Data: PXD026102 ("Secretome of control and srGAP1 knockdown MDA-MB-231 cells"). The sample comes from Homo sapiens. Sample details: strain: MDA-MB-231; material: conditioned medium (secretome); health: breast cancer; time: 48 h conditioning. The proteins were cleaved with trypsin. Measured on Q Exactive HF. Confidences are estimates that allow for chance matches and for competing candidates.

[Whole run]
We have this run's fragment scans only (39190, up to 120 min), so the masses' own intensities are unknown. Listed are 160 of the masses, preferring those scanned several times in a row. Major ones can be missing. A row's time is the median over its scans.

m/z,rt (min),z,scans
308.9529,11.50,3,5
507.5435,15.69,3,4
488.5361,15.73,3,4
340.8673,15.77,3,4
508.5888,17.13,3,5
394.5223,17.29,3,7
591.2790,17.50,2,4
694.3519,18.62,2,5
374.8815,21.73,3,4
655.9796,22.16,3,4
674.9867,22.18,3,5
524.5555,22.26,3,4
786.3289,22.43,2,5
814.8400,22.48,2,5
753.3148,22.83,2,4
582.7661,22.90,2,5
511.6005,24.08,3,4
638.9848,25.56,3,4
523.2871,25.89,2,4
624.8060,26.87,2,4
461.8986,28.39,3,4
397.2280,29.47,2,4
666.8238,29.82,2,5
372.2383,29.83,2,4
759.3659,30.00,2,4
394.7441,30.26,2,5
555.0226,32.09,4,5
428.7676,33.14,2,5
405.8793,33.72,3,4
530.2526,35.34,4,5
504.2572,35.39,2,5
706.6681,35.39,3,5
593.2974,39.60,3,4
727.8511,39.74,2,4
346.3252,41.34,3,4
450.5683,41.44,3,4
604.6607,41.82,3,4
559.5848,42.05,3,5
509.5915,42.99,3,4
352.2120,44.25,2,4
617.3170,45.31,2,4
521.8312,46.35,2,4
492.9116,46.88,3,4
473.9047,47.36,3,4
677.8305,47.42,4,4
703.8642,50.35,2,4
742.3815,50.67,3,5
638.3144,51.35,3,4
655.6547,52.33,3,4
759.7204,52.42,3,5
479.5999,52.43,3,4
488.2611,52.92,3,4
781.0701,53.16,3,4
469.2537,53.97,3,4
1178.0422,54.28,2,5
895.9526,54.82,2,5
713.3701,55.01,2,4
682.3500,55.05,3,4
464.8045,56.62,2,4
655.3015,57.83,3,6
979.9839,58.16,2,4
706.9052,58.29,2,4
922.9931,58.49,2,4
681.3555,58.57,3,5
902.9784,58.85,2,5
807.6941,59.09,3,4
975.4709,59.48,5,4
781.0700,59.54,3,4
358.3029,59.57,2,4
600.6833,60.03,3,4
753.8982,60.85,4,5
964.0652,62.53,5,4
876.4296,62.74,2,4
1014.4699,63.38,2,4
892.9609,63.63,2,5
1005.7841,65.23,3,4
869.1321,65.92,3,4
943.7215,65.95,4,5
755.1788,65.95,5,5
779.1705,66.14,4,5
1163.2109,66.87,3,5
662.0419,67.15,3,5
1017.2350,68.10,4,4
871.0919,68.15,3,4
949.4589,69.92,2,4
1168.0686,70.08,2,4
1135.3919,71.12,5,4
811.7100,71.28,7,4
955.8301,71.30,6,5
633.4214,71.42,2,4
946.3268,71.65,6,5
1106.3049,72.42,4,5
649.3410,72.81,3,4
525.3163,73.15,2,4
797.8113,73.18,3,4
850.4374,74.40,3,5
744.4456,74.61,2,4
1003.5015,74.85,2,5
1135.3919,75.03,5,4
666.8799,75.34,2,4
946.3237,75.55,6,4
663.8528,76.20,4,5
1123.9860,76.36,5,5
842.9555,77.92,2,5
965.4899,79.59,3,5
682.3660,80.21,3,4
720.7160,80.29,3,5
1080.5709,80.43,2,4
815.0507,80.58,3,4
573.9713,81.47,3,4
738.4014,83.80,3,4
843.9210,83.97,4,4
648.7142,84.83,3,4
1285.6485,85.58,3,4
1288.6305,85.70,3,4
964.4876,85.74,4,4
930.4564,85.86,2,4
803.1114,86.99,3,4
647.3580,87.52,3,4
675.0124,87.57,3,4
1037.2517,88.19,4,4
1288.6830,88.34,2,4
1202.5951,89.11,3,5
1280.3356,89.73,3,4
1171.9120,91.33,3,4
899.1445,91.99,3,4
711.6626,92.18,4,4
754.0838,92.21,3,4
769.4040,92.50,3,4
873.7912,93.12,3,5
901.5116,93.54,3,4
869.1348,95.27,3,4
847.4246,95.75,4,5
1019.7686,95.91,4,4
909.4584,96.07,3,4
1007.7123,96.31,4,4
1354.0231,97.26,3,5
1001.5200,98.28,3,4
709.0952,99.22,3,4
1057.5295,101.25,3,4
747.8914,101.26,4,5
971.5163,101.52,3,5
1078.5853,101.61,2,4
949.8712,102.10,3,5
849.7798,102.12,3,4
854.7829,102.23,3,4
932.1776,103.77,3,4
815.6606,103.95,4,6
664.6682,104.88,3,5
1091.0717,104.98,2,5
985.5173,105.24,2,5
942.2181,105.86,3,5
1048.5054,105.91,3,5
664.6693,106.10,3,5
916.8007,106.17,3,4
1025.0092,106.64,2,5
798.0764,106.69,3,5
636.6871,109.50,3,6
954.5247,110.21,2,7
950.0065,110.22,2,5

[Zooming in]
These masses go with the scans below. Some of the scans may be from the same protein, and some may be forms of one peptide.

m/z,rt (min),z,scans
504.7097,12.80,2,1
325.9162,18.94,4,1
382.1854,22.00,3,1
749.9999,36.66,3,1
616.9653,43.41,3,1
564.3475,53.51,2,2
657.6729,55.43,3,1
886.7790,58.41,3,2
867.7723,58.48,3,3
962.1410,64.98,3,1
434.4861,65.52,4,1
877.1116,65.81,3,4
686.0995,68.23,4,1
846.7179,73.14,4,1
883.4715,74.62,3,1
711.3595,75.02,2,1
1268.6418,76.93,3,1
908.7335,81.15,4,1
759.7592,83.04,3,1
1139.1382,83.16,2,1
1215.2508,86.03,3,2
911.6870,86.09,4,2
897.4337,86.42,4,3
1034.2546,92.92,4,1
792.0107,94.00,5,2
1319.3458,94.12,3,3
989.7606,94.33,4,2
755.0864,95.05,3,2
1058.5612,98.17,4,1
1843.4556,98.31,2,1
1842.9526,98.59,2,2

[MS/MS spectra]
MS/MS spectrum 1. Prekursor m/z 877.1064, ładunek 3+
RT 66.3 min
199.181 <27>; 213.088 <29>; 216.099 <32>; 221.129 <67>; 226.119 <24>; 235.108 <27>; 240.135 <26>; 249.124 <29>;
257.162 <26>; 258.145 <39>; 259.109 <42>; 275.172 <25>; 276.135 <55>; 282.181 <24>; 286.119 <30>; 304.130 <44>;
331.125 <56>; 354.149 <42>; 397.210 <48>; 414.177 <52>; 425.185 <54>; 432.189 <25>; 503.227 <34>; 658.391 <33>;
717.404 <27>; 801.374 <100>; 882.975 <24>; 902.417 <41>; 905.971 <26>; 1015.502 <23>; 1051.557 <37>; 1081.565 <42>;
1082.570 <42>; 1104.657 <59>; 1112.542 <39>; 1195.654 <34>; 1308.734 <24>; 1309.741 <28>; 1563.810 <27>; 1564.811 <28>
Annotated peaks:
y2-H2O: 257.162
y2-NH3: 258.145
y2: 275.172
a2: 276.135
b2-H2O: 286.119
b2: 304.130
int(SDQ): 331.125
b3-H2O: 414.177
b3: 432.189
b4: 503.227
y6: 658.391
y10: 1104.657
y14: 1563.810
y14 isotope: 1564.811
Suggested sequence: [+27.9949]-QFQADFTSLSDQEPLHVAQALQK
Confidence: weak
Alternative assignments: none in contention
Source protein: Plasminogen activator inhibitor 1 (SERPINE1, P05121), if the peptide is right

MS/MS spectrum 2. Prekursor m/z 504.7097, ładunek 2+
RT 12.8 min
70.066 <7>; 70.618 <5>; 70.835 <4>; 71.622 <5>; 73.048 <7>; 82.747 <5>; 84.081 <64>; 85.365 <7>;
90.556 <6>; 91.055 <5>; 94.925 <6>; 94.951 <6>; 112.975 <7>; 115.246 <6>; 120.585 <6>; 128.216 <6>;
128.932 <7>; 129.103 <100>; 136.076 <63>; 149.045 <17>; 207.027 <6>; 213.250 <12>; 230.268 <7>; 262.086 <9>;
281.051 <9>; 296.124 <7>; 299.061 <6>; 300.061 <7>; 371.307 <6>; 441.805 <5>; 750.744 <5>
Annotated peaks:
b2: 262.086
Suggested sequence: TC[+57.0215]EQAEDR
Confidence: weak
Alternative assignments: none in contention
Source protein: Thrombospondin type-1 domain-containing protein 1 (THSD1, Q9NS62), if the peptide is right

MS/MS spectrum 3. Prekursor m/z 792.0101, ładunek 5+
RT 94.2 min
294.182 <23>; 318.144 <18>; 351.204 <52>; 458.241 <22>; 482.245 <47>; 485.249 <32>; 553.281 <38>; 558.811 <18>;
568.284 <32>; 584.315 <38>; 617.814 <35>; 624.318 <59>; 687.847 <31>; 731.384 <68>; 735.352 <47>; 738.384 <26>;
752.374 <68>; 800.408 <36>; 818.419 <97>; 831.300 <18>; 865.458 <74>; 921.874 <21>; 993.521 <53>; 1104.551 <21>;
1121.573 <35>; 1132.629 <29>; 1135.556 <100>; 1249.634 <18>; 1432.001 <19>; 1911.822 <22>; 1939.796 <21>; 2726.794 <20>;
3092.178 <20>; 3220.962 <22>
Annotated peaks:
y2: 294.182
int(PYG): 318.144
y3: 351.204
b8++: 458.241
y4: 482.245
b4: 485.249
y5: 553.281
b10++: 568.284
b5: 584.315
b11++: 617.814
y6: 624.318
b13-H2O++: 687.847
b6: 731.384
y7-NH3: 735.352
y7: 752.374
b7-H2O: 800.408
b7: 818.419
y8: 865.458
y9: 993.521
y10-NH3: 1104.551
y10: 1121.573
b10: 1135.556
y11: 1249.634
Suggested sequence: DRNVVFSPYGVASVLAMLQLTTGGETQQQIQAAMGFK
Confidence: strong
Alternative assignments: none in contention
Source protein: Plasminogen activator inhibitor 1 (SERPINE1, P05121)

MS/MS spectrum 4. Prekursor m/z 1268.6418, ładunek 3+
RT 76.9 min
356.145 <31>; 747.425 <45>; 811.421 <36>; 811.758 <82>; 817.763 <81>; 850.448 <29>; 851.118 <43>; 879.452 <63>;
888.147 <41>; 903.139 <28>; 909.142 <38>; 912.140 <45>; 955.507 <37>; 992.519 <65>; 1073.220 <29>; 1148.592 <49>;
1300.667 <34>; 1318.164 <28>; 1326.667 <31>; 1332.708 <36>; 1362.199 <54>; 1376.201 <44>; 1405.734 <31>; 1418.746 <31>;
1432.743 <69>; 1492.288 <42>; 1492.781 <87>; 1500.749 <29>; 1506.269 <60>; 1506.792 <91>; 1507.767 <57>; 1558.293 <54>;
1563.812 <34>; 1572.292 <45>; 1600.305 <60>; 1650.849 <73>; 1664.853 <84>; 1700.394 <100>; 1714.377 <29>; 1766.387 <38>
Annotated peaks:
b19++: 1148.592
b23-NH3++: 1318.164
b23++: 1326.667
b24++: 1376.201
b25++: 1432.743
y26-H2O++: 1500.749
b26++: 1506.269
b28++: 1600.305
Suggested sequence: MAPEEIIMDRPFLFVVRHNPTGTVLFMGQVMEP as its M+2 isotope
Confidence: weak
Alternative assignments: MAPEEIIMDRPFLFVVRHNPTGTVLFMGQ[+0.9840]VMEP as its M+1 isotope (very weak)
The extra dalton could be deamidation or an isotope peak.
Source protein: Plasminogen activator inhibitor 1 (SERPINE1, P05121), if the peptide is right

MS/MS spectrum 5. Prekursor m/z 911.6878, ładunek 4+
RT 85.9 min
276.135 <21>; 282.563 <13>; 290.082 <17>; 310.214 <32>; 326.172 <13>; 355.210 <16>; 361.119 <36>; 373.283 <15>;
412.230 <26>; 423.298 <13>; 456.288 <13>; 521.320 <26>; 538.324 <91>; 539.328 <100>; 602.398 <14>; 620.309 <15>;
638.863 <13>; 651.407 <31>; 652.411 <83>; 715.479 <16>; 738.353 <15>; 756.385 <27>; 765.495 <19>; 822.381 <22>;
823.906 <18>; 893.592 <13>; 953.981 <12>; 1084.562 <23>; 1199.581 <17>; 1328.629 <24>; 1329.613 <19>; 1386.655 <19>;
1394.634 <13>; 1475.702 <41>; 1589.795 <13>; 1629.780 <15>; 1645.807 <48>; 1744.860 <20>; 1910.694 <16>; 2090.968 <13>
Annotated peaks:
b2: 276.135
int(EAC[+57.0215]): 361.119
y3: 412.230
b6: 620.309
y12++: 738.353
y6: 756.385
b8: 822.381
y9: 1084.562
y10: 1199.581
y11: 1328.629
y12: 1475.702
y14: 1645.807
y15: 1744.860
Suggested sequence: FQSSAVMALQEAC[+57.0215]EAYLVGLFEDTNLC[+57.0215]AIH[+57.0215]AK
Confidence: very weak
Alternative assignments: none in contention
Source protein: Histone H3.1 (H3C1, P68431), if the peptide is right

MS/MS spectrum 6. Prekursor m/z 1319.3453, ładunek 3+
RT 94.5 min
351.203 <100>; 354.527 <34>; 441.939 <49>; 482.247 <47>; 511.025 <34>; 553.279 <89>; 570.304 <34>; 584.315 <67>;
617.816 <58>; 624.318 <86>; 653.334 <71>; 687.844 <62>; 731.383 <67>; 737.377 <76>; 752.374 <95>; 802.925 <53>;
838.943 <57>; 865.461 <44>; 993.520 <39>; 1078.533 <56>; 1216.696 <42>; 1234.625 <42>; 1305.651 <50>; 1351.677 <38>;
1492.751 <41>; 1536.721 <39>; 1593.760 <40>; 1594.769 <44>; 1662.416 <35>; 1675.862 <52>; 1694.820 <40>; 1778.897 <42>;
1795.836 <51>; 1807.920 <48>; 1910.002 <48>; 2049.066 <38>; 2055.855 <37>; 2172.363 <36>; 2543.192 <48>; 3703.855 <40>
The same neutral mass as scan 3, at another charge and at about the same time. The peaks in common include scan 3's b11++, y3, y4, y5, y6, y7, y8 and y9.
Annotated peaks:
y3: 351.203
y4: 482.247
y5: 553.279
b5: 584.315
b11++: 617.816
y6: 624.318
b12++: 653.334
b13-H2O++: 687.844
b6: 731.383
b14-H2O++: 737.377
y7: 752.374
b15++: 802.925
y8: 865.461
y9: 993.520
b9: 1078.533
b11: 1234.625
b12: 1305.651
y15: 1593.760
y15 isotope: 1594.769
y16: 1694.820
Suggested sequence: DRNVVFSPYGVASVLAMLQLTTGGETQQQIQAAMGFK
Confidence: very strong
Alternative assignments: none in contention
Source protein: Plasminogen activator inhibitor 1 (SERPINE1, P05121)

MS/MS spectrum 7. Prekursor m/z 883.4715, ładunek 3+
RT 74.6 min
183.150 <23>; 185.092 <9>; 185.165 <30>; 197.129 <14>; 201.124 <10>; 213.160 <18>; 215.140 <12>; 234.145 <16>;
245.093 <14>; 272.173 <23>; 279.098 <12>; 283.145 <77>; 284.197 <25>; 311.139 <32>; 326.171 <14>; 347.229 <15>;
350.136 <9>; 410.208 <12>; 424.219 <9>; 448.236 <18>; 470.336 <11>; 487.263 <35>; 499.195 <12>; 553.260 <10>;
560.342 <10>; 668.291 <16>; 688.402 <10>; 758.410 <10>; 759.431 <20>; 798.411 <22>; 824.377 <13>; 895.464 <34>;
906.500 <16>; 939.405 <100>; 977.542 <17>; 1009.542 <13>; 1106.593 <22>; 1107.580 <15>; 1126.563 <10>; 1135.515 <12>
Annotated peaks:
a2: 185.165
b2: 213.160
b3: 284.197
y8++: 448.236
y4: 487.263
y7: 798.411
y8: 895.464
y19++: 1126.563
Suggested sequence: LVALLNTLDRWIDETPPVDQPSR
Confidence: strong
Alternative assignments: none in contention
Source protein: Serine/threonine-protein phosphatase 2A activator (PTPA, Q15257)

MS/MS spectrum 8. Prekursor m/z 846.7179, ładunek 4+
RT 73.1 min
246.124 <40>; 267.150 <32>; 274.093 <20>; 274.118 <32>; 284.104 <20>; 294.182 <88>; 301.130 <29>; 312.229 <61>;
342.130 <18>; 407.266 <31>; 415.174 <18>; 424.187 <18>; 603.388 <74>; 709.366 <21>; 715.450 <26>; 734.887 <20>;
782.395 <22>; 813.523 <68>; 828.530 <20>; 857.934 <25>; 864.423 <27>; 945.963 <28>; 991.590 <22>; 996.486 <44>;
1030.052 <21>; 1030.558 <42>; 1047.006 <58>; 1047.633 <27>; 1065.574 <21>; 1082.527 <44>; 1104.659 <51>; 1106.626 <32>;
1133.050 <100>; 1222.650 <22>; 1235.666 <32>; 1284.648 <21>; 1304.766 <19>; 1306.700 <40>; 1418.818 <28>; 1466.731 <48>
Annotated peaks:
y2: 294.182
int(WN): 301.130
b3: 312.229
int(PDE): 342.130
y3: 407.266
int(WNN): 415.174
y5: 603.388
y7: 813.523
y18++: 1030.052
y18++ isotope: 1030.558
y9: 1047.633
y19++: 1065.574
y10: 1104.659
y22++: 1222.650
y12: 1304.766
y13: 1418.818
Suggested sequence: VIVVWNNIGEKAPDELWNSLGPHPIPVIFK as its M+2 isotope
Confidence: moderate
Alternative assignments: VIVVWN[+0.9840]NIGEKAPDELWNSLGPHPIPVIFK as its M+1 isotope (very weak); VIVVWNN[+0.9840]IGEKAPDELWNSLGPHPIPVIFK as its M+1 isotope (very weak)
The extra dalton could be deamidation or an isotope peak.
Source protein: Exostosin-like 2 (EXTL2, Q9UBQ6)

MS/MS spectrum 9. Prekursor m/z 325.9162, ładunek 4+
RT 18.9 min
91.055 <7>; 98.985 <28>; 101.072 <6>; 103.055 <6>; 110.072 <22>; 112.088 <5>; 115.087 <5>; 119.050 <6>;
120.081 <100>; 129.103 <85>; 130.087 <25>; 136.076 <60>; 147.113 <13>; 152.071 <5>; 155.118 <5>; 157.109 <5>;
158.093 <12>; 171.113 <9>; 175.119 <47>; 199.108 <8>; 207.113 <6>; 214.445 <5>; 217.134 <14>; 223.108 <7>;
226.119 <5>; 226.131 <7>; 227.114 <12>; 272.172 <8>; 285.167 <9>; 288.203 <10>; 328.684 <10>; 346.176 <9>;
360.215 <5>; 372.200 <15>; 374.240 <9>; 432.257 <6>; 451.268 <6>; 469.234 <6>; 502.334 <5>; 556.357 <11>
Annotated peaks:
Imm-H: 110.072
Imm-R-NH3: 112.088
Imm-F: 120.081
y1-H2O: 157.109
y1-NH3: 158.093
a2: 171.113
y1: 175.119
b2: 199.108
y3-NH3++: 226.131
y4++: 285.167
y5++: 328.684
b3: 346.176
y6++: 372.200
y8-H2O++: 469.234
Suggested sequence: TPFPDSSTHRR
Confidence: very strong
Alternative assignments: none in contention
Source protein: Plasminogen activator inhibitor 1 (SERPINE1, P05121)

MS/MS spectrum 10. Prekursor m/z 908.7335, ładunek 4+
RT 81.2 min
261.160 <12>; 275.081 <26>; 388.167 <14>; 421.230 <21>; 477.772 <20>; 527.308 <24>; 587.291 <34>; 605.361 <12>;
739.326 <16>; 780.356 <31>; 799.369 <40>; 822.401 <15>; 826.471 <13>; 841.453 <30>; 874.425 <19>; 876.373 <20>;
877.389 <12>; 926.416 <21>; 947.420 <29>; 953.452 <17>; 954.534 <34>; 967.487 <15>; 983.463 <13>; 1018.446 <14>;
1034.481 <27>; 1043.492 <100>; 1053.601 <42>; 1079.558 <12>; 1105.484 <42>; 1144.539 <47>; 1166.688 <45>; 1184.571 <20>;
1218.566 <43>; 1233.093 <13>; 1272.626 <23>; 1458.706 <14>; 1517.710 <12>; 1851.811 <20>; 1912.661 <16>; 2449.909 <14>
Annotated peaks:
b8++: 421.230
b9++: 477.772
b10++: 527.308
y5: 587.291
y7: 799.369
y14++: 822.401
b8: 841.453
b9: 954.534
y17++: 1034.481
y9: 1043.492
b10: 1053.601
y10: 1144.539
b11: 1166.688
y21++: 1233.093
y11: 1272.626
y12: 1458.706
Suggested sequence: GAVDQLTRLVLVNALYFNGQWKTPFPDSSTHR as its M+1 isotope
Confidence: moderate
Alternative assignments: GAVDQLTRLVLVNALYFN[+0.9840]GQWKTPFPDSSTHR (very weak)
The extra dalton could be deamidation or an isotope peak.
Source protein: Plasminogen activator inhibitor 1 (SERPINE1, P05121)

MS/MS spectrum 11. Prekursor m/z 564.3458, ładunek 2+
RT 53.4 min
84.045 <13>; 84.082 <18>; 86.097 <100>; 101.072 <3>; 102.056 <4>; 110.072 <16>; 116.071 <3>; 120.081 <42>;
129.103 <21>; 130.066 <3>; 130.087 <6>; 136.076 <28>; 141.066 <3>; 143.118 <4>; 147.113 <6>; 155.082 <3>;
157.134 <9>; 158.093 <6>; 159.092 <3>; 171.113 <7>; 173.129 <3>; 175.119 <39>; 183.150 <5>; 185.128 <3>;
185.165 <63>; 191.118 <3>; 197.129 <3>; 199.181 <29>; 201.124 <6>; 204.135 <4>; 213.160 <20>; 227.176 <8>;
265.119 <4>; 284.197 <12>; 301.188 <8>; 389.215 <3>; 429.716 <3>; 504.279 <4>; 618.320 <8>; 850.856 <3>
Annotated peaks:
Imm-L/I: 86.097
int(VA-CO): 143.118
int(AL-CO): 157.134
y1-NH3: 158.093
int(VA): 171.113
y1: 175.119
int(AL): 185.128
a2: 185.165
int(LL-CO): 199.181
b2: 213.160
int(LL): 227.176
b3: 284.197
y4: 504.279
y5: 618.320
Suggested sequence: LVALLNTLDR
Confidence: very strong
Alternative assignments: none in contention
Source protein: Serine/threonine-protein phosphatase 2A activator (PTPA, Q15257)

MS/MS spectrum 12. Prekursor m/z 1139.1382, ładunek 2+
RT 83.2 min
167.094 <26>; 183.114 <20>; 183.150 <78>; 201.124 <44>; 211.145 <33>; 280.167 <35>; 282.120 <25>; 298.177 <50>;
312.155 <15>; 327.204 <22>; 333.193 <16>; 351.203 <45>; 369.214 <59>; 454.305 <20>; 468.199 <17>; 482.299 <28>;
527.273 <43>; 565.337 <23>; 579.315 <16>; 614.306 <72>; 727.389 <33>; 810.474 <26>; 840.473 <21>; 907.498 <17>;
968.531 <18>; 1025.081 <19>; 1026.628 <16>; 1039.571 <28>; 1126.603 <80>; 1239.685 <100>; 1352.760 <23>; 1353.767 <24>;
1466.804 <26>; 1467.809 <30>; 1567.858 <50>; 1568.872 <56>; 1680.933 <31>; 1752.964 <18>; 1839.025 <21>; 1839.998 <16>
Annotated peaks:
int(PL-CO): 183.150
a2: 201.124
int(PL): 211.145
int(SH[+57.0215]): 282.120
a3: 298.177
y2: 333.193
int(PLSA): 369.214
int(SH[+57.0215]W): 468.199
int(PLSAL): 482.299
y3: 527.273
b6-H2O: 579.315
y4: 614.306
y5: 727.389
y6: 840.473
b9-H2O: 907.498
y7: 968.531
y18++: 1025.081
y8: 1039.571
y9: 1126.603
y10: 1239.685
y11: 1352.760
y11 isotope: 1353.767
y12: 1466.804
y12 isotope: 1467.809
y13: 1567.858
y13 isotope: 1568.872
y14: 1680.933
y16: 1839.025
Suggested sequence: EVPLSALTNILSAQLISH[+57.0215]WK
Confidence: strong
Alternative assignments: none in contention
Source protein: Plasminogen activator inhibitor 1 (SERPINE1, P05121)

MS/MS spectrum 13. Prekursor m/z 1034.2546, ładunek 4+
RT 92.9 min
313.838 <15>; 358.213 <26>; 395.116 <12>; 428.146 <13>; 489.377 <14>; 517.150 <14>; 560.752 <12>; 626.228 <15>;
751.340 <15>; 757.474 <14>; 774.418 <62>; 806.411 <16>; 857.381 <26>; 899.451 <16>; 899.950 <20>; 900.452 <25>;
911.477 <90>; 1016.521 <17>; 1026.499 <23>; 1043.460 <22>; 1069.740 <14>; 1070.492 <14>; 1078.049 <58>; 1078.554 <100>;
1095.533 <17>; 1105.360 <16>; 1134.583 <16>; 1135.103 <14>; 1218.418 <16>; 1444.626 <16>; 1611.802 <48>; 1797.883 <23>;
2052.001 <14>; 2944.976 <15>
Annotated peaks:
int(FLP): 358.213
y6: 774.418
y14++: 806.411
b9: 857.381
y15++: 899.451
y15++ isotope: 899.950
y15++ 2nd isotope: 900.452
y7: 911.477
y8: 1026.499
b10: 1043.460
y18++: 1078.049
y18++ isotope: 1078.554
y19++: 1134.583
y14: 1611.802
y15: 1797.883
Suggested sequence: MEPAGSQGVWGLDDFQFLPFIWGSSQLIDHPYLEPR as its M+1 isotope
Confidence: moderate
Alternative assignments: MEPAGSQGVWGLDDFQ[+0.9840]FLPFIWGSSQLIDHPYLEPR (very weak)
The extra dalton could be deamidation or an isotope peak.
Source protein: Serine/threonine-protein phosphatase 2A activator (PTPA, Q15257)

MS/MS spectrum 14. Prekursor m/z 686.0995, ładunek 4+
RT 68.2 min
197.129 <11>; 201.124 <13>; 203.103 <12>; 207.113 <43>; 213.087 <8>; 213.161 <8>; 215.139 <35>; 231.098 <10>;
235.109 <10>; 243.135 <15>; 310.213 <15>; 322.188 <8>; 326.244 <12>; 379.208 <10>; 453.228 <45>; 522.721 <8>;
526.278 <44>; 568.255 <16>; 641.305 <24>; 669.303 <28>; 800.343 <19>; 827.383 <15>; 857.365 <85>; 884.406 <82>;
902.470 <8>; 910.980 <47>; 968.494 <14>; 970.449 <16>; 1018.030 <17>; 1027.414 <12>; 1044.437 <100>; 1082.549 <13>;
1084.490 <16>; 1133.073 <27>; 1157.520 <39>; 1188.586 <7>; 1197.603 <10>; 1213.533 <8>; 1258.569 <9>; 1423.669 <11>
Annotated peaks:
int(SL): 201.124
int(ET-CO): 203.103
a2: 207.113
int(ET-H2O): 213.087
int(ET): 231.098
b2: 235.109
int(LE): 243.135
y2: 322.188
y3: 453.228
y4: 568.255
y5: 669.303
y6: 800.343
y7: 857.365
y15-NH3++: 902.470
y15++: 910.980
y16++: 968.494
y8: 970.449
y17++: 1018.030
y18++: 1082.549
y9: 1084.490
y19++: 1133.073
y20-H2O++: 1188.586
y20++: 1197.603
y10: 1213.533
y12: 1423.669
Suggested sequence: FSLETEVDLRKPLENLGMTDMFR
Confidence: very strong
Alternative assignments: none in contention
Source protein: Plasminogen activator inhibitor 1 (SERPINE1, P05121)
Further peaks fit a co-eluting peptide: LTIC[+57.0215]GWDFGFR/2 at m/z 686.33, with b2 215.139, y3 379.208, y4 526.278, y5 641.305, y6 827.383, y7 884.406, y8 1044.437, y9 1157.520, y10 1258.569

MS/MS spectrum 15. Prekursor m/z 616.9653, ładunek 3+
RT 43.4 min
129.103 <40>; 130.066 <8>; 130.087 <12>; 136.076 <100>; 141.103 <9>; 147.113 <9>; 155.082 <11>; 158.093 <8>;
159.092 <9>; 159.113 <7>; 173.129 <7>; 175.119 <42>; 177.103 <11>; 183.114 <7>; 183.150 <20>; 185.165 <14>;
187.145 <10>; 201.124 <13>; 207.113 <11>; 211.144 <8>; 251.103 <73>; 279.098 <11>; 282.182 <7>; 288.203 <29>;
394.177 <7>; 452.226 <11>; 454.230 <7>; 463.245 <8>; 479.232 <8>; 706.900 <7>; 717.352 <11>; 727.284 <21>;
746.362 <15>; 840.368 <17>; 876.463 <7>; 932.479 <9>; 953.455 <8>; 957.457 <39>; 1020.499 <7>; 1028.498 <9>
Annotated peaks:
Imm-Y: 136.076
y1-NH3: 158.093
y1: 175.119
int(PLA): 282.182
y3: 463.245
y8++: 479.232
y6: 746.362
y8: 957.457
y9: 1028.498
Suggested sequence: AGYFGDPLAPNPADKC[+57.0215]R
Confidence: strong
Alternative assignments: none in contention
Source protein: Laminin subunit gamma-2 (LAMC2, Q13753)

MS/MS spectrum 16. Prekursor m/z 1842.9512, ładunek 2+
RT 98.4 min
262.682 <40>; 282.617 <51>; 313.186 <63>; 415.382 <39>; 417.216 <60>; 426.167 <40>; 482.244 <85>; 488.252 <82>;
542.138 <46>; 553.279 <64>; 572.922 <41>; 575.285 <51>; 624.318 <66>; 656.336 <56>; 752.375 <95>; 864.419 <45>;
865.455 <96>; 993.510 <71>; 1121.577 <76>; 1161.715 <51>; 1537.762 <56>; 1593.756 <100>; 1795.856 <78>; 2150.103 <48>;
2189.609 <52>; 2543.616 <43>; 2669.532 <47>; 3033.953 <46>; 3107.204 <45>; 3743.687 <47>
Against scan 6, the neutral mass is about 271.13 Da lighter. Shared peaks include that scan's y4, y5, y6, y7, y8, y9 and y15. Moved by the same mass: scan 6's b5 to 313.186 (b3 here).
Annotated peaks:
b3: 313.186
y4: 482.244
int(PYGVA): 488.252
y5: 553.279
int(PYGVAS): 575.285
y6: 624.318
y7: 752.375
b8: 864.419
y8: 865.455
y9: 993.510
b11: 1121.577
y15: 1593.756
y17: 1795.856
y20: 2150.103
Suggested sequence: NVVFSPYGVASVLAMLQLTTGGETQQQIQAAMGFK
Confidence: strong
Alternative assignments: none in contention
Source protein: Plasminogen activator inhibitor 1 (SERPINE1, P05121)

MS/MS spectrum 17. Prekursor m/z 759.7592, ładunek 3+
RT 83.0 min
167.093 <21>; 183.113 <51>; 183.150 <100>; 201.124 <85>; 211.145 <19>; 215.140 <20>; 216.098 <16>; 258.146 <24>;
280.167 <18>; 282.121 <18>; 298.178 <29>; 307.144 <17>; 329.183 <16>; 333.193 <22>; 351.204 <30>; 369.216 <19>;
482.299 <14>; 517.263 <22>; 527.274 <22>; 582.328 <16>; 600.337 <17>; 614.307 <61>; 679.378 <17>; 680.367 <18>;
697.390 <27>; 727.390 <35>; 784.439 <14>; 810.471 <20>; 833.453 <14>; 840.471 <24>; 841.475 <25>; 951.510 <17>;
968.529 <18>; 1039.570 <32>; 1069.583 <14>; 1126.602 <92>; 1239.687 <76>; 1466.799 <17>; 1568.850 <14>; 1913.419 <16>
The same neutral mass as scan 12, at another charge and at about the same time. Shared peaks include that scan's y4, y5, y6, y7, y8, y9, y10 and y12.
Annotated peaks:
int(PL-CO): 183.150
a2: 201.124
int(PL): 211.145
int(LT): 215.140
int(TN): 216.098
int(SH[+57.0215]): 282.121
a3: 298.178
int(LTN): 329.183
y2: 333.193
int(PLSA): 369.216
int(PLSAL): 482.299
y3: 527.274
y4: 614.307
y5: 727.390
y13++: 784.439
y6: 840.471
y6 isotope: 841.475
y7-NH3: 951.510
y7: 968.529
y8: 1039.570
y9: 1126.602
y10: 1239.687
y12: 1466.799
Suggested sequence: EVPLSALTNILSAQLISH[+57.0215]WK
Confidence: strong
Alternative assignments: none in contention
Source protein: Plasminogen activator inhibitor 1 (SERPINE1, P05121)

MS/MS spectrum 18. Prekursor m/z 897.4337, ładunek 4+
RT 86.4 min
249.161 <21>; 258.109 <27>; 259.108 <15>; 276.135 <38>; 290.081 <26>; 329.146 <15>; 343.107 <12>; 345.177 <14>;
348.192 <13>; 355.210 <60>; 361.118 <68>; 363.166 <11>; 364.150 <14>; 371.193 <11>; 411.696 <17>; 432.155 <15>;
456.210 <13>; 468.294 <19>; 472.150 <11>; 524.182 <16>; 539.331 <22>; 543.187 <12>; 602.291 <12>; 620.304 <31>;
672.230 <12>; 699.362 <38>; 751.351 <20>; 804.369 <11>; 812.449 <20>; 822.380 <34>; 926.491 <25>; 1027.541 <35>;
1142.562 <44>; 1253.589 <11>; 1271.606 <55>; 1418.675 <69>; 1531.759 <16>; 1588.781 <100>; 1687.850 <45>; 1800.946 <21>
Annotated peaks:
int(QE): 258.109
b2-NH3: 259.108
b2: 276.135
int(C[+57.0215]E): 290.081
int(QEA): 329.146
int(EAC[+57.0215]-H2O): 343.107
int(SSAV): 345.177
int(AYL): 348.192
y3: 355.210
int(EAC[+57.0215]): 361.118
b3: 363.166
int(EAY): 364.150
int(LQE): 371.193
int(AC[+57.0215]EA): 432.155
y4: 468.294
int(C[+57.0215]EAY): 524.182
y5: 539.331
b6-H2O: 602.291
b6: 620.304
y6: 699.362
b7: 751.351
b8-H2O: 804.369
y7: 812.449
b8: 822.380
y8: 926.491
y9: 1027.541
y10: 1142.562
y11-H2O: 1253.589
y11: 1271.606
y12: 1418.675
y13: 1531.759
y14: 1588.781
y15: 1687.850
y16: 1800.946
Suggested sequence: FQSSAVMALQEAC[+57.0215]EAYLVGLFEDTNLC[+57.0215]AIHAK
Confidence: very strong
Alternative assignments: none in contention
Source protein: Histone H3.1 (H3C1, P68431)

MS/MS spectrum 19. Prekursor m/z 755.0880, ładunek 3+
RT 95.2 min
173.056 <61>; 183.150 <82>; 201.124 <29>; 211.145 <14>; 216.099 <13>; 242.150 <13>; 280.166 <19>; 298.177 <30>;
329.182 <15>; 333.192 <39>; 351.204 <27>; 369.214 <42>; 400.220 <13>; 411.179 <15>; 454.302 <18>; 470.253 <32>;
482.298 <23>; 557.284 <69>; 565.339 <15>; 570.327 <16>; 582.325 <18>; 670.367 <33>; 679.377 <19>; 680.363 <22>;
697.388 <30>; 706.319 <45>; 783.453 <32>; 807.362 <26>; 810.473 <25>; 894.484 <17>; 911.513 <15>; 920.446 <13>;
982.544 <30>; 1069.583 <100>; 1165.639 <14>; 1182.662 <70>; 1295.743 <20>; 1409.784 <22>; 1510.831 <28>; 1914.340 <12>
Annotated peaks:
b1: 173.056
int(PL-CO): 183.150
int(LS): 201.124
int(PL): 211.145
int(TN): 216.099
int(QL): 242.150
int(PLS-H2O): 280.166
int(PLS): 298.177
int(LTN): 329.182
y2: 333.192
int(PLSA): 369.214
int(ALTN): 400.220
int(SHW): 411.179
y3: 470.253
int(PLSAL): 482.298
y4: 557.284
y5: 670.367
y6: 783.453
y7-NH3: 894.484
y7: 911.513
y8: 982.544
y9: 1069.583
y10-NH3: 1165.639
y10: 1182.662
y11: 1295.743
y12: 1409.784
y13: 1510.831
Suggested sequence: [+43.0058]-EVPLSALTNILSAQLISHWK
Confidence: strong
Alternative assignments: none in contention
Source protein: Plasminogen activator inhibitor 1 (SERPINE1, P05121)

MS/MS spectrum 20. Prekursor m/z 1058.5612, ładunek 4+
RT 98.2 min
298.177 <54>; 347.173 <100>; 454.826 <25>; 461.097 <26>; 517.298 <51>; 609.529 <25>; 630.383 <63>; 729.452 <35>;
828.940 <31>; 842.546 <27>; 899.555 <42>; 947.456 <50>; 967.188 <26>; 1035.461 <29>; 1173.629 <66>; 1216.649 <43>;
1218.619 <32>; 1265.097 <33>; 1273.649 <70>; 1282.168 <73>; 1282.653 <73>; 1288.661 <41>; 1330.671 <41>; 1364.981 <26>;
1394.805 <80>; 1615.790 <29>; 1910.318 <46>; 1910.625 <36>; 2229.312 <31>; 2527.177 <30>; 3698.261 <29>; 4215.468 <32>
Annotated peaks:
int(PLS): 298.177
y4: 517.298
y5: 630.383
y6: 729.452
y7: 842.546
y8: 899.555
b24-NH3++: 1273.649
b24++: 1282.168
b25++: 1330.671
Suggested sequence: AKNAGVTIQDTLNTLDGLLHLMDQPLSVDEEGLVLLEQK
Confidence: weak
Alternative assignments: none in contention
Source protein: Laminin subunit gamma-2 (LAMC2, Q13753), if the peptide is right

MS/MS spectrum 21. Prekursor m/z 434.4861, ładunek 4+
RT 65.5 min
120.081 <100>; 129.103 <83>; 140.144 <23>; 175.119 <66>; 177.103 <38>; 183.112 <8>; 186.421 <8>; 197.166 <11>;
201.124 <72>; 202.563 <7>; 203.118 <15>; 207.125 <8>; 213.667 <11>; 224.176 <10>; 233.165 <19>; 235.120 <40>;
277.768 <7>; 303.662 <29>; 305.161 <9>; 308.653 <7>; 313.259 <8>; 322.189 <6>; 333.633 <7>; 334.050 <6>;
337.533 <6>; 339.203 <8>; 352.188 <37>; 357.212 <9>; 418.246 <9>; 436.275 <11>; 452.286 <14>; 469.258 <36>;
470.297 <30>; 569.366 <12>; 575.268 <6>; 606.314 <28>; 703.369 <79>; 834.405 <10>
Annotated peaks:
Imm-F: 120.081
y1: 175.119
a2: 201.124
int(PH-CO): 207.125
int(PH): 235.120
y4++: 303.662
y2-NH3: 305.161
y2: 322.189
b3-H2O: 339.203
y5++: 352.188
b3: 357.212
b4-H2O: 452.286
y3: 469.258
b4: 470.297
b5: 569.366
y9-NH3++: 575.268
y4: 606.314
y5: 703.369
y6: 834.405
Suggested sequence: DLKLVQGFMPHFFR
Confidence: very strong
Alternative assignments: none in contention
Source protein: Plasminogen activator inhibitor 1 (SERPINE1, P05121)

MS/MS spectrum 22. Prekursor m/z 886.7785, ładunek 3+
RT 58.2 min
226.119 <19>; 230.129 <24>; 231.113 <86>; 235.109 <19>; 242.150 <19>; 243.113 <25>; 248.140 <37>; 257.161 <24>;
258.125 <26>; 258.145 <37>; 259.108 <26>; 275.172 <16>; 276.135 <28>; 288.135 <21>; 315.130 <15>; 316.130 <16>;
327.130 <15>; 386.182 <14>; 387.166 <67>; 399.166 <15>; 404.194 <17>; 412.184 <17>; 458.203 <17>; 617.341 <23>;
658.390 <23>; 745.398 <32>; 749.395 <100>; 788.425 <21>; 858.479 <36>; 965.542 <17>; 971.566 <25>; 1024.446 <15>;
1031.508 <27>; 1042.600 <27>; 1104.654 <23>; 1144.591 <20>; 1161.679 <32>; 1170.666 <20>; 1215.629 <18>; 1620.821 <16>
Annotated peaks:
a2: 248.140
y2-H2O: 257.161
b2-H2O: 258.125
y2-NH3: 258.145
b2-NH3: 259.108
y2: 275.172
b2: 276.135
int(QAD): 315.130
b3-H2O: 386.182
b3-NH3: 387.166
b3: 404.194
b4-NH3: 458.203
y6: 658.390
y10: 1161.679
Suggested sequence: QFQADFTSLSDQEPLH[+57.0215]VAQALQK
Confidence: very weak
Alternative assignments: QFQADFTSLSD[+57.0215]QEPLHVAQALQK (very weak); QFQADFTSLSDQE[+57.0215]PLHVAQALQK (very weak)
Same sequence; the site is what is uncertain.
Source protein: Plasminogen activator inhibitor 1 (SERPINE1, P05121), if the peptide is right

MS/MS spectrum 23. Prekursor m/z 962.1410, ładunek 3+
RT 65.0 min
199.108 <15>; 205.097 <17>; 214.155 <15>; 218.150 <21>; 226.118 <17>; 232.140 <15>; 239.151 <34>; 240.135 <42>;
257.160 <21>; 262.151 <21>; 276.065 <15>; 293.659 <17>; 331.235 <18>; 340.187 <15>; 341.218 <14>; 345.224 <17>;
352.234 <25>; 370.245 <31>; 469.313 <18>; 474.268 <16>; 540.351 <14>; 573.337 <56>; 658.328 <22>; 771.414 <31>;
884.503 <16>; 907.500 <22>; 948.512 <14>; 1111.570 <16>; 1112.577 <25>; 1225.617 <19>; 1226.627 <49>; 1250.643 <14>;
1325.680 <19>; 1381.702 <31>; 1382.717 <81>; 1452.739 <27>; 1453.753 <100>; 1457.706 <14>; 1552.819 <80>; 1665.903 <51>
Annotated peaks:
y2: 218.150
b2: 226.118
b6-H2O++: 293.659
y3: 331.235
b7-NH3: 658.328
b8-NH3: 771.414
b9-NH3: 884.503
y8: 907.500
y11: 1250.643
b14-NH3: 1457.706
Suggested sequence: QPAAVHALIDDTQNC[+57.0215]DDIAMNFIIAK
Confidence: weak
Alternative assignments: none in contention
Source protein: Exostosin-like 2 (EXTL2, Q9UBQ6), if the peptide is right
Further peaks fit a co-eluting peptide: KQIVAGVNYFLDVELGR/2 at m/z 961.03, with y2 232.140, b2 257.160, y3 345.224, b3 370.245, b4 469.313, y4 474.268, b5 540.351, y5 573.337, y8 948.512, y9 1111.570, y10 1225.617, y12 1381.702, y13 1452.739

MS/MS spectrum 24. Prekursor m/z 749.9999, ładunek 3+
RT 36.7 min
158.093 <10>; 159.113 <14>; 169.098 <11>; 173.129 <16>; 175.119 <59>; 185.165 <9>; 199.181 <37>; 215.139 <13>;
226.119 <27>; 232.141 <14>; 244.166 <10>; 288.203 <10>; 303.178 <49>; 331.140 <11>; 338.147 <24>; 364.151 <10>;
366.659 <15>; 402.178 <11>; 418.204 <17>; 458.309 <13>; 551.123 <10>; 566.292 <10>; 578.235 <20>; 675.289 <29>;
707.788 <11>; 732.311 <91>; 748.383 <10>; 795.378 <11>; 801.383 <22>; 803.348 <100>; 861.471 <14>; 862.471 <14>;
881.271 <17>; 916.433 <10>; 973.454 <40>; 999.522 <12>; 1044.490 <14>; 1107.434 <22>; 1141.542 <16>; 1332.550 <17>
Annotated peaks:
y1-NH3: 158.093
int(PA): 169.098
y1: 175.119
a2: 199.181
int(PAG): 226.119
y2: 232.141
y3: 303.178
y6++: 338.147
y7++: 366.659
y8++: 402.178
y4: 418.204
int(C[+57.0215]DC[+57.0215]D): 551.123
y5: 578.235
y6: 675.289
y7: 732.311
y8: 803.348
y9: 916.433
y10: 973.454
y11: 1044.490
y12: 1141.542
b12: 1332.550
Suggested sequence: LLDSKC[+57.0215]DC[+57.0215]DPAGIAGPC[+57.0215]DAGR
Confidence: very strong
Alternative assignments: none in contention
Source protein: Laminin subunit gamma-2 (LAMC2, Q13753)

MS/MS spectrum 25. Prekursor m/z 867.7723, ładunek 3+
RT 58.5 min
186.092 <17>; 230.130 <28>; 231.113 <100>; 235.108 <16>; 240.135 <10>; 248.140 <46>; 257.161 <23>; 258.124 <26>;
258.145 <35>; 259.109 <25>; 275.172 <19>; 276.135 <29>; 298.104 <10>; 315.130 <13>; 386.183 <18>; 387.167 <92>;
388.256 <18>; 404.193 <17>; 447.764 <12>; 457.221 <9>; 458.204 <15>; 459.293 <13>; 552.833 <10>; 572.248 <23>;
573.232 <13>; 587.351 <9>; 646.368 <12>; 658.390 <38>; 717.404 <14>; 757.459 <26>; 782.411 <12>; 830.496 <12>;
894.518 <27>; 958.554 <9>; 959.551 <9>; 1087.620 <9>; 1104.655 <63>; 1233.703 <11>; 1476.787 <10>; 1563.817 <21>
Annotated peaks:
a2: 248.140
y2-H2O: 257.161
b2-H2O: 258.124
y2-NH3: 258.145
b2-NH3: 259.109
y2: 275.172
b2: 276.135
int(QAD): 315.130
b3-H2O: 386.183
b3-NH3: 387.167
y3: 388.256
b3: 404.193
y8++: 447.764
b4-H2O: 457.221
b4-NH3: 458.204
y4: 459.293
y10++: 552.833
b5-H2O: 572.248
b5-NH3: 573.232
y5: 587.351
int(PLHVAQ): 646.368
y6: 658.390
y7: 757.459
y14++: 782.411
y8: 894.518
y10-NH3: 1087.620
y10: 1104.655
y11: 1233.703
y13: 1476.787
y14: 1563.817
Suggested sequence: QFQADFTSLSDQEPLHVAQALQK
Confidence: very strong
Alternative assignments: none in contention
Source protein: Plasminogen activator inhibitor 1 (SERPINE1, P05121)

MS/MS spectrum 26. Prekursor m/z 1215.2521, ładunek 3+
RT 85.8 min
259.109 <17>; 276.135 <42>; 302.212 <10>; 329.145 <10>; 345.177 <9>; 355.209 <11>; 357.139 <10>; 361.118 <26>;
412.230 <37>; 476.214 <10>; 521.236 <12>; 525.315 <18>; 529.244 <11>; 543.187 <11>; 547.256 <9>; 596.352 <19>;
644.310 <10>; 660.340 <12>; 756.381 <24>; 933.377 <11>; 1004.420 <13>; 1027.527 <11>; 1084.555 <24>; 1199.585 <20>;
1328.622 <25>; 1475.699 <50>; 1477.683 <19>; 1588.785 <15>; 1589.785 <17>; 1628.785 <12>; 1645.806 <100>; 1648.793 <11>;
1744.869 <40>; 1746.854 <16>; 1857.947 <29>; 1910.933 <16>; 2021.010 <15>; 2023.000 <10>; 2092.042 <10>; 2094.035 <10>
Relative to scan 18, this peptide measures about 57.03 Da heavier. The peaks in common include scan 18's b2. Moved by the same mass: scan 18's y3 to 412.230, y4 to 525.315, y5 to 596.352, y6 to 756.381, y9 to 1084.555.
Annotated peaks:
b2-NH3: 259.109
b2: 276.135
int(QEA): 329.145
int(SSAV): 345.177
int(EAC[+57.0215]): 361.118
y3: 412.230
b5: 521.236
y4: 525.315
y5: 596.352
y6: 756.381
y9: 1084.555
y10: 1199.585
y11: 1328.622
y12: 1475.699
y13: 1588.785
y13 isotope: 1589.785
y14-NH3: 1628.785
y14: 1645.806
y15: 1744.869
y16: 1857.947
y17: 2021.010
y18: 2092.042
Suggested sequence: FQSSAVMALQEAC[+57.0215]EAYLVGLFEDTNLC[+57.0215]AIH[+57.0215]AK
Confidence: moderate
Alternative assignments: none in contention
Source protein: Histone H3.1 (H3C1, P68431), if the peptide is right

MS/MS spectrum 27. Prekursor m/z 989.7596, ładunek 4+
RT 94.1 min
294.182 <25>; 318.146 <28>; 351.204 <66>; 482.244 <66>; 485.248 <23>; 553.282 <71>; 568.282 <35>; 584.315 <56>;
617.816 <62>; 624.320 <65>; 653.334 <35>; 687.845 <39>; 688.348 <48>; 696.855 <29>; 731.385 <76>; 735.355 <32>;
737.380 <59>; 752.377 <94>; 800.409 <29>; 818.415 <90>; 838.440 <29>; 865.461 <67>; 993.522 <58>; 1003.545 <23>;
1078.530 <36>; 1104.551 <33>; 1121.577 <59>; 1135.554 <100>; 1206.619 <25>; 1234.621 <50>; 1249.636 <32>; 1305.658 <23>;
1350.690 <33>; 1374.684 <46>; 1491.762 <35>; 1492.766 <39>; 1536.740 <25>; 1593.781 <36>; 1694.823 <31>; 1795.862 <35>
The same neutral mass as scan 6, in a different charge state and at about the same time. Shared peaks include scan 6's y4, y5, y6, y7, y8, y9, y15 and y16.
Annotated peaks:
y2: 294.182
int(PYG): 318.146
y3: 351.204
y4: 482.244
b4: 485.248
y5: 553.282
b10++: 568.282
b5: 584.315
b11++: 617.816
y6: 624.320
b12++: 653.334
b13-H2O++: 687.845
b13-H2O++ isotope: 688.348
b13++: 696.855
b6: 731.385
y7-NH3: 735.355
b14-H2O++: 737.380
y7: 752.377
b7-H2O: 800.409
b7: 818.415
b16++: 838.440
y8: 865.461
y9: 993.522
b9: 1078.530
y10-NH3: 1104.551
y10: 1121.577
b10: 1135.554
b11: 1234.621
y11: 1249.636
b12: 1305.658
y12: 1350.690
b13-H2O: 1374.684
b14: 1491.762
b14 isotope: 1492.766
y14: 1536.740
y15: 1593.781
y16: 1694.823
y17: 1795.862
Suggested sequence: DRNVVFSPYGVASVLAMLQLTTGGETQQQIQAAMGFK
Confidence: very strong
Alternative assignments: none in contention
Source protein: Plasminogen activator inhibitor 1 (SERPINE1, P05121)

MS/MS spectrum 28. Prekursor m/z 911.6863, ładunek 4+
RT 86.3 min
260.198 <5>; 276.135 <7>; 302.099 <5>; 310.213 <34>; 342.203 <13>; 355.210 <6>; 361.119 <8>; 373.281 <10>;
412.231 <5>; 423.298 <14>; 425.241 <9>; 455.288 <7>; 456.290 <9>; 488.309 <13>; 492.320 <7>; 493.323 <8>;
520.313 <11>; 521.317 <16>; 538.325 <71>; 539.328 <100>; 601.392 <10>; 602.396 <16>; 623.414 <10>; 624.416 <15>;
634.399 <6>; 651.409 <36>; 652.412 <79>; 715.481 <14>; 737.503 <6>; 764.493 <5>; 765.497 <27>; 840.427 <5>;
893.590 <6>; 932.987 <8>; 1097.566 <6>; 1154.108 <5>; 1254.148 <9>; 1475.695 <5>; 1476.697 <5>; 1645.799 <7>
Annotated peaks:
b2: 276.135
y3: 355.210
y5: 539.328
y12: 1475.695
y12 isotope: 1476.697
y14: 1645.799
Suggested sequence: FQSSAVMALQEAC[+57.0215]EAYLVGLFE[+57.0215]DTNLC[+57.0215]AIHAK
Confidence: very weak
Alternative assignments: FQSSAVMALQEAC[+57.0215]EAYLVGLFED[+57.0215]TNLC[+57.0215]AIHAK (very weak); FQSSAVMALQEAC[+57.0215]EAYLVGLFEDTNLC[+57.0215]AIH[+57.0215]AK (very weak)
Same sequence; the site is what is uncertain.
Source protein: Histone H3.1 (H3C1, P68431), if the peptide is right

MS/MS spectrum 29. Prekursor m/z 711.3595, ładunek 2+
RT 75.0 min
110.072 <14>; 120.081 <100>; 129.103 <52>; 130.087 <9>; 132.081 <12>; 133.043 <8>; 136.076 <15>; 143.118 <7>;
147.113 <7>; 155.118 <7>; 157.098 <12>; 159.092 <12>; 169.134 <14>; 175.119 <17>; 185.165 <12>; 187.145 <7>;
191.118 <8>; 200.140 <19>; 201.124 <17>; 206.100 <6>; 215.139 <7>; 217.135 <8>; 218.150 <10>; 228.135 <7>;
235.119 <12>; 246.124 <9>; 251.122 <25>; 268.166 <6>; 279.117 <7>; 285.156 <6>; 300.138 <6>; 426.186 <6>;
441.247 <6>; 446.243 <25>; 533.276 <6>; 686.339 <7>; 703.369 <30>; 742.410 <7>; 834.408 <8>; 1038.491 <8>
Compared with scan 21, the neutral mass is about 313.21 Da lighter. Recurring here: that scan's y1, y5 and y6.
Annotated peaks:
Imm-H: 110.072
Imm-F: 120.081
a1: 129.103
b1: 157.098
y1: 175.119
int(VQ-CO): 200.140
int(VQ): 228.135
int(PH): 235.119
int(FM-CO): 251.122
int(FM): 279.117
int(VQG): 285.156
b4: 441.247
y5-NH3: 686.339
y5: 703.369
y6: 834.408
y8: 1038.491
Suggested sequence: [+43.0058]-LVQGFMPHFFR
Confidence: strong
Alternative assignments: none in contention
Source protein: Plasminogen activator inhibitor 1 (SERPINE1, P05121)

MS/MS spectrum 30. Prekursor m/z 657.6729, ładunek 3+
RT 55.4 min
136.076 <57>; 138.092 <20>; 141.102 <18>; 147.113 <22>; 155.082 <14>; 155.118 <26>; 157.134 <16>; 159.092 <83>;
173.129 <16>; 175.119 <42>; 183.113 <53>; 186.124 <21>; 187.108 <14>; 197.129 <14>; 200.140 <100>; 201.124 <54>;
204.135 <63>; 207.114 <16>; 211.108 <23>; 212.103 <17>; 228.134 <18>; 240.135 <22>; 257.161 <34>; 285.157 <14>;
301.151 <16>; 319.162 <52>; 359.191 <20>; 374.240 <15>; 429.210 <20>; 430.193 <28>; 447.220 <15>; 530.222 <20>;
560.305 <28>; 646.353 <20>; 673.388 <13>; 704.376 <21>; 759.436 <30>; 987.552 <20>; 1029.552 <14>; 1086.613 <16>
Annotated peaks:
y1: 147.113
Imm-W: 159.092
y2-H2O: 186.124
y2-NH3: 187.108
a2: 200.140
y2: 204.135
b2-NH3: 211.108
b2: 228.134
a3: 257.161
b3: 285.157
y3-H2O: 301.151
y3: 319.162
y4-H2O: 429.210
y4-NH3: 430.193
y4: 447.220
y5: 560.305
y6: 673.388
Suggested sequence: NLGNWKEEAQQLLQN[+0.9840]GK
Confidence: very strong
Alternative assignments: none in contention
Source protein: Laminin subunit gamma-2 (LAMC2, Q13753)

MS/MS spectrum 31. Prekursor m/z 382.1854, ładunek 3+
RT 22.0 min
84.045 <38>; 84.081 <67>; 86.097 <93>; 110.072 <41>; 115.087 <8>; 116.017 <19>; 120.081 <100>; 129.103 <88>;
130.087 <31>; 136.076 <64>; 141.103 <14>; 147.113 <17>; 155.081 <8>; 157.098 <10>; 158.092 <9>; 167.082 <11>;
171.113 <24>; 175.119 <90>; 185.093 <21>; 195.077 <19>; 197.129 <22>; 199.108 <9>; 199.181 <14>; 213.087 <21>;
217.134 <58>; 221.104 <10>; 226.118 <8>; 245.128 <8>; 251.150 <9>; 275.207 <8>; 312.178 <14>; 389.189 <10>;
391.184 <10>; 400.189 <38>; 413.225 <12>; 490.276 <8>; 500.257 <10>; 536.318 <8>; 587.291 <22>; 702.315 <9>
Annotated peaks:
Imm-H: 110.072
Imm-F: 120.081
y1-NH3: 158.092
a2: 171.113
y1: 175.119
b2: 199.108
y2: 312.178
y7-H2O++: 391.184
y7++: 400.189
y3: 413.225
y4: 500.257
y5: 587.291
y6: 702.315
Suggested sequence: TPFPDSSTHR
Confidence: very strong
Alternative assignments: none in contention
Source protein: Plasminogen activator inhibitor 1 (SERPINE1, P05121)

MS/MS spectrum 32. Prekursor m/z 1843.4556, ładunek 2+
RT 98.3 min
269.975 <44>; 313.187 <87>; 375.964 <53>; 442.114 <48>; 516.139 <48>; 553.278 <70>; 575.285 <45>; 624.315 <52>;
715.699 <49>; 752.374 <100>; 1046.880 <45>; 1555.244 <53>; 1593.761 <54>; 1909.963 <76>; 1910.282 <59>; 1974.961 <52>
Annotated peaks:
b3: 313.187
y5: 553.278
y6: 624.315
y7: 752.374
y15: 1593.761
Suggested sequence: NVVFSPYGVASVLAMLQLTTGGETQQQIQAAMGFK as its M+1 isotope
Confidence: weak
Alternative assignments: none in contention
Source protein: Plasminogen activator inhibitor 1 (SERPINE1, P05121), if the peptide is right

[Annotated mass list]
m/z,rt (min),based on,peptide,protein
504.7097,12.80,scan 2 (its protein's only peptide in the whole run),TC[+57.0215]EQAEDR (uncertain),"THSD1, if the peptide is right (rests on one peptide)"
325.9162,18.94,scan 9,TPFPDSSTHRR,SERPINE1
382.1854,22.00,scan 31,TPFPDSSTHR,SERPINE1
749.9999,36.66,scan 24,LLDSKC[+57.0215]DC[+57.0215]DPAGIAGPC[+57.0215]DAGR,LAMC2
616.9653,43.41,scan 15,AGYFGDPLAPNPADKC[+57.0215]R,LAMC2
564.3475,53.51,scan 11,LVALLNTLDR,PTPA
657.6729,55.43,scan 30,NLGNWKEEAQQLLQN[+0.9840]GK,LAMC2
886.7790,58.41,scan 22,QFQADFTSLSDQEPLH[+57.0215]VAQALQK (only a guess),"SERPINE1, if the peptide is right"
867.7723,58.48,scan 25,QFQADFTSLSDQEPLHVAQALQK,SERPINE1
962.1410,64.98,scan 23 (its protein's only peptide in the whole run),QPAAVHALIDDTQNC[+57.0215]DDIAMNFIIAK (uncertain),"EXTL2, if the peptide is right (rests on one peptide)"
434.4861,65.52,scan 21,DLKLVQGFMPHFFR,SERPINE1
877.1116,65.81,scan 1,[+27.9949]-QFQADFTSLSDQEPLHVAQALQK (only a guess),"SERPINE1, if the peptide is right"
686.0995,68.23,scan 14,FSLETEVDLRKPLENLGMTDMFR,SERPINE1
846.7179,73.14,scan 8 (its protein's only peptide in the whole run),VIVVWNNIGEKAPDELWNSLGPHPIPVIFK as its M+2 isotope (uncertain),EXTL2 (rests on one peptide)
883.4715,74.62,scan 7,LVALLNTLDRWIDETPPVDQPSR,PTPA
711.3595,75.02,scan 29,[+43.0058]-LVQGFMPHFFR,SERPINE1
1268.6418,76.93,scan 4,MAPEEIIMDRPFLFVVRHNPTGTVLFMGQVMEP as its M+2 isotope (uncertain),"SERPINE1, if the peptide is right"
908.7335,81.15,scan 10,GAVDQLTRLVLVNALYFNGQWKTPFPDSSTHR as its M+1 isotope (uncertain),SERPINE1
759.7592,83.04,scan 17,EVPLSALTNILSAQLISH[+57.0215]WK,SERPINE1
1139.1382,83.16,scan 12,EVPLSALTNILSAQLISH[+57.0215]WK,SERPINE1
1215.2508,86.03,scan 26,FQSSAVMALQEAC[+57.0215]EAYLVGLFEDTNLC[+57.0215]AIH[+57.0215]AK (uncertain),"H3C1, if the peptide is right"
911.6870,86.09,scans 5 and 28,FQSSAVMALQEAC[+57.0215]EAYLVGLFEDTNLC[+57.0215]AIH[+57.0215]AK (only a guess),"H3C1, if the peptide is right"
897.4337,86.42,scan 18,FQSSAVMALQEAC[+57.0215]EAYLVGLFEDTNLC[+57.0215]AIHAK,H3C1
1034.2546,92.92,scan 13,MEPAGSQGVWGLDDFQFLPFIWGSSQLIDHPYLEPR as its M+1 isotope (uncertain),PTPA
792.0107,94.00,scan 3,DRNVVFSPYGVASVLAMLQLTTGGETQQQIQAAMGFK,SERPINE1
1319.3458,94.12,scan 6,DRNVVFSPYGVASVLAMLQLTTGGETQQQIQAAMGFK,SERPINE1
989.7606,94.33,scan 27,DRNVVFSPYGVASVLAMLQLTTGGETQQQIQAAMGFK,SERPINE1
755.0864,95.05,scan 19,[+43.0058]-EVPLSALTNILSAQLISHWK,SERPINE1
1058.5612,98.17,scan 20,AKNAGVTIQDTLNTLDGLLHLMDQPLSVDEEGLVLLEQK (uncertain),"LAMC2, if the peptide is right"
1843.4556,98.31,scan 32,NVVFSPYGVASVLAMLQLTTGGETQQQIQAAMGFK as its M+1 isotope (uncertain),"SERPINE1, if the peptide is right"
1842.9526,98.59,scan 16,NVVFSPYGVASVLAMLQLTTGGETQQQIQAAMGFK,SERPINE1

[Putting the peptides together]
- Scans 3, 6, 9, 10, 12, 14, 16, 17, 19, 21, 25, 27, 29 and 31: 10 peptides of Plasminogen activator inhibitor 1 (SERPINE1, P05121). These scans cover residues 52-88, 125-138, 178-210, 267-286 and 301-346 of its 402 residues. Scans 1, 4, 22 and 32 may belong here too.
- Scans 7, 11 and 13: 3 peptides of Serine/threonine-protein phosphatase 2A activator (PTPA, Q15257). These scans cover residues 112-134 and 236-271 of its 358 residues.
- Scans 15, 24 and 30: 3 peptides of Laminin subunit gamma-2 (LAMC2, Q13753). These scans cover residues 134-154, 555-571 and 898-914 of its 1193 residues. Scan 20 may belong here too.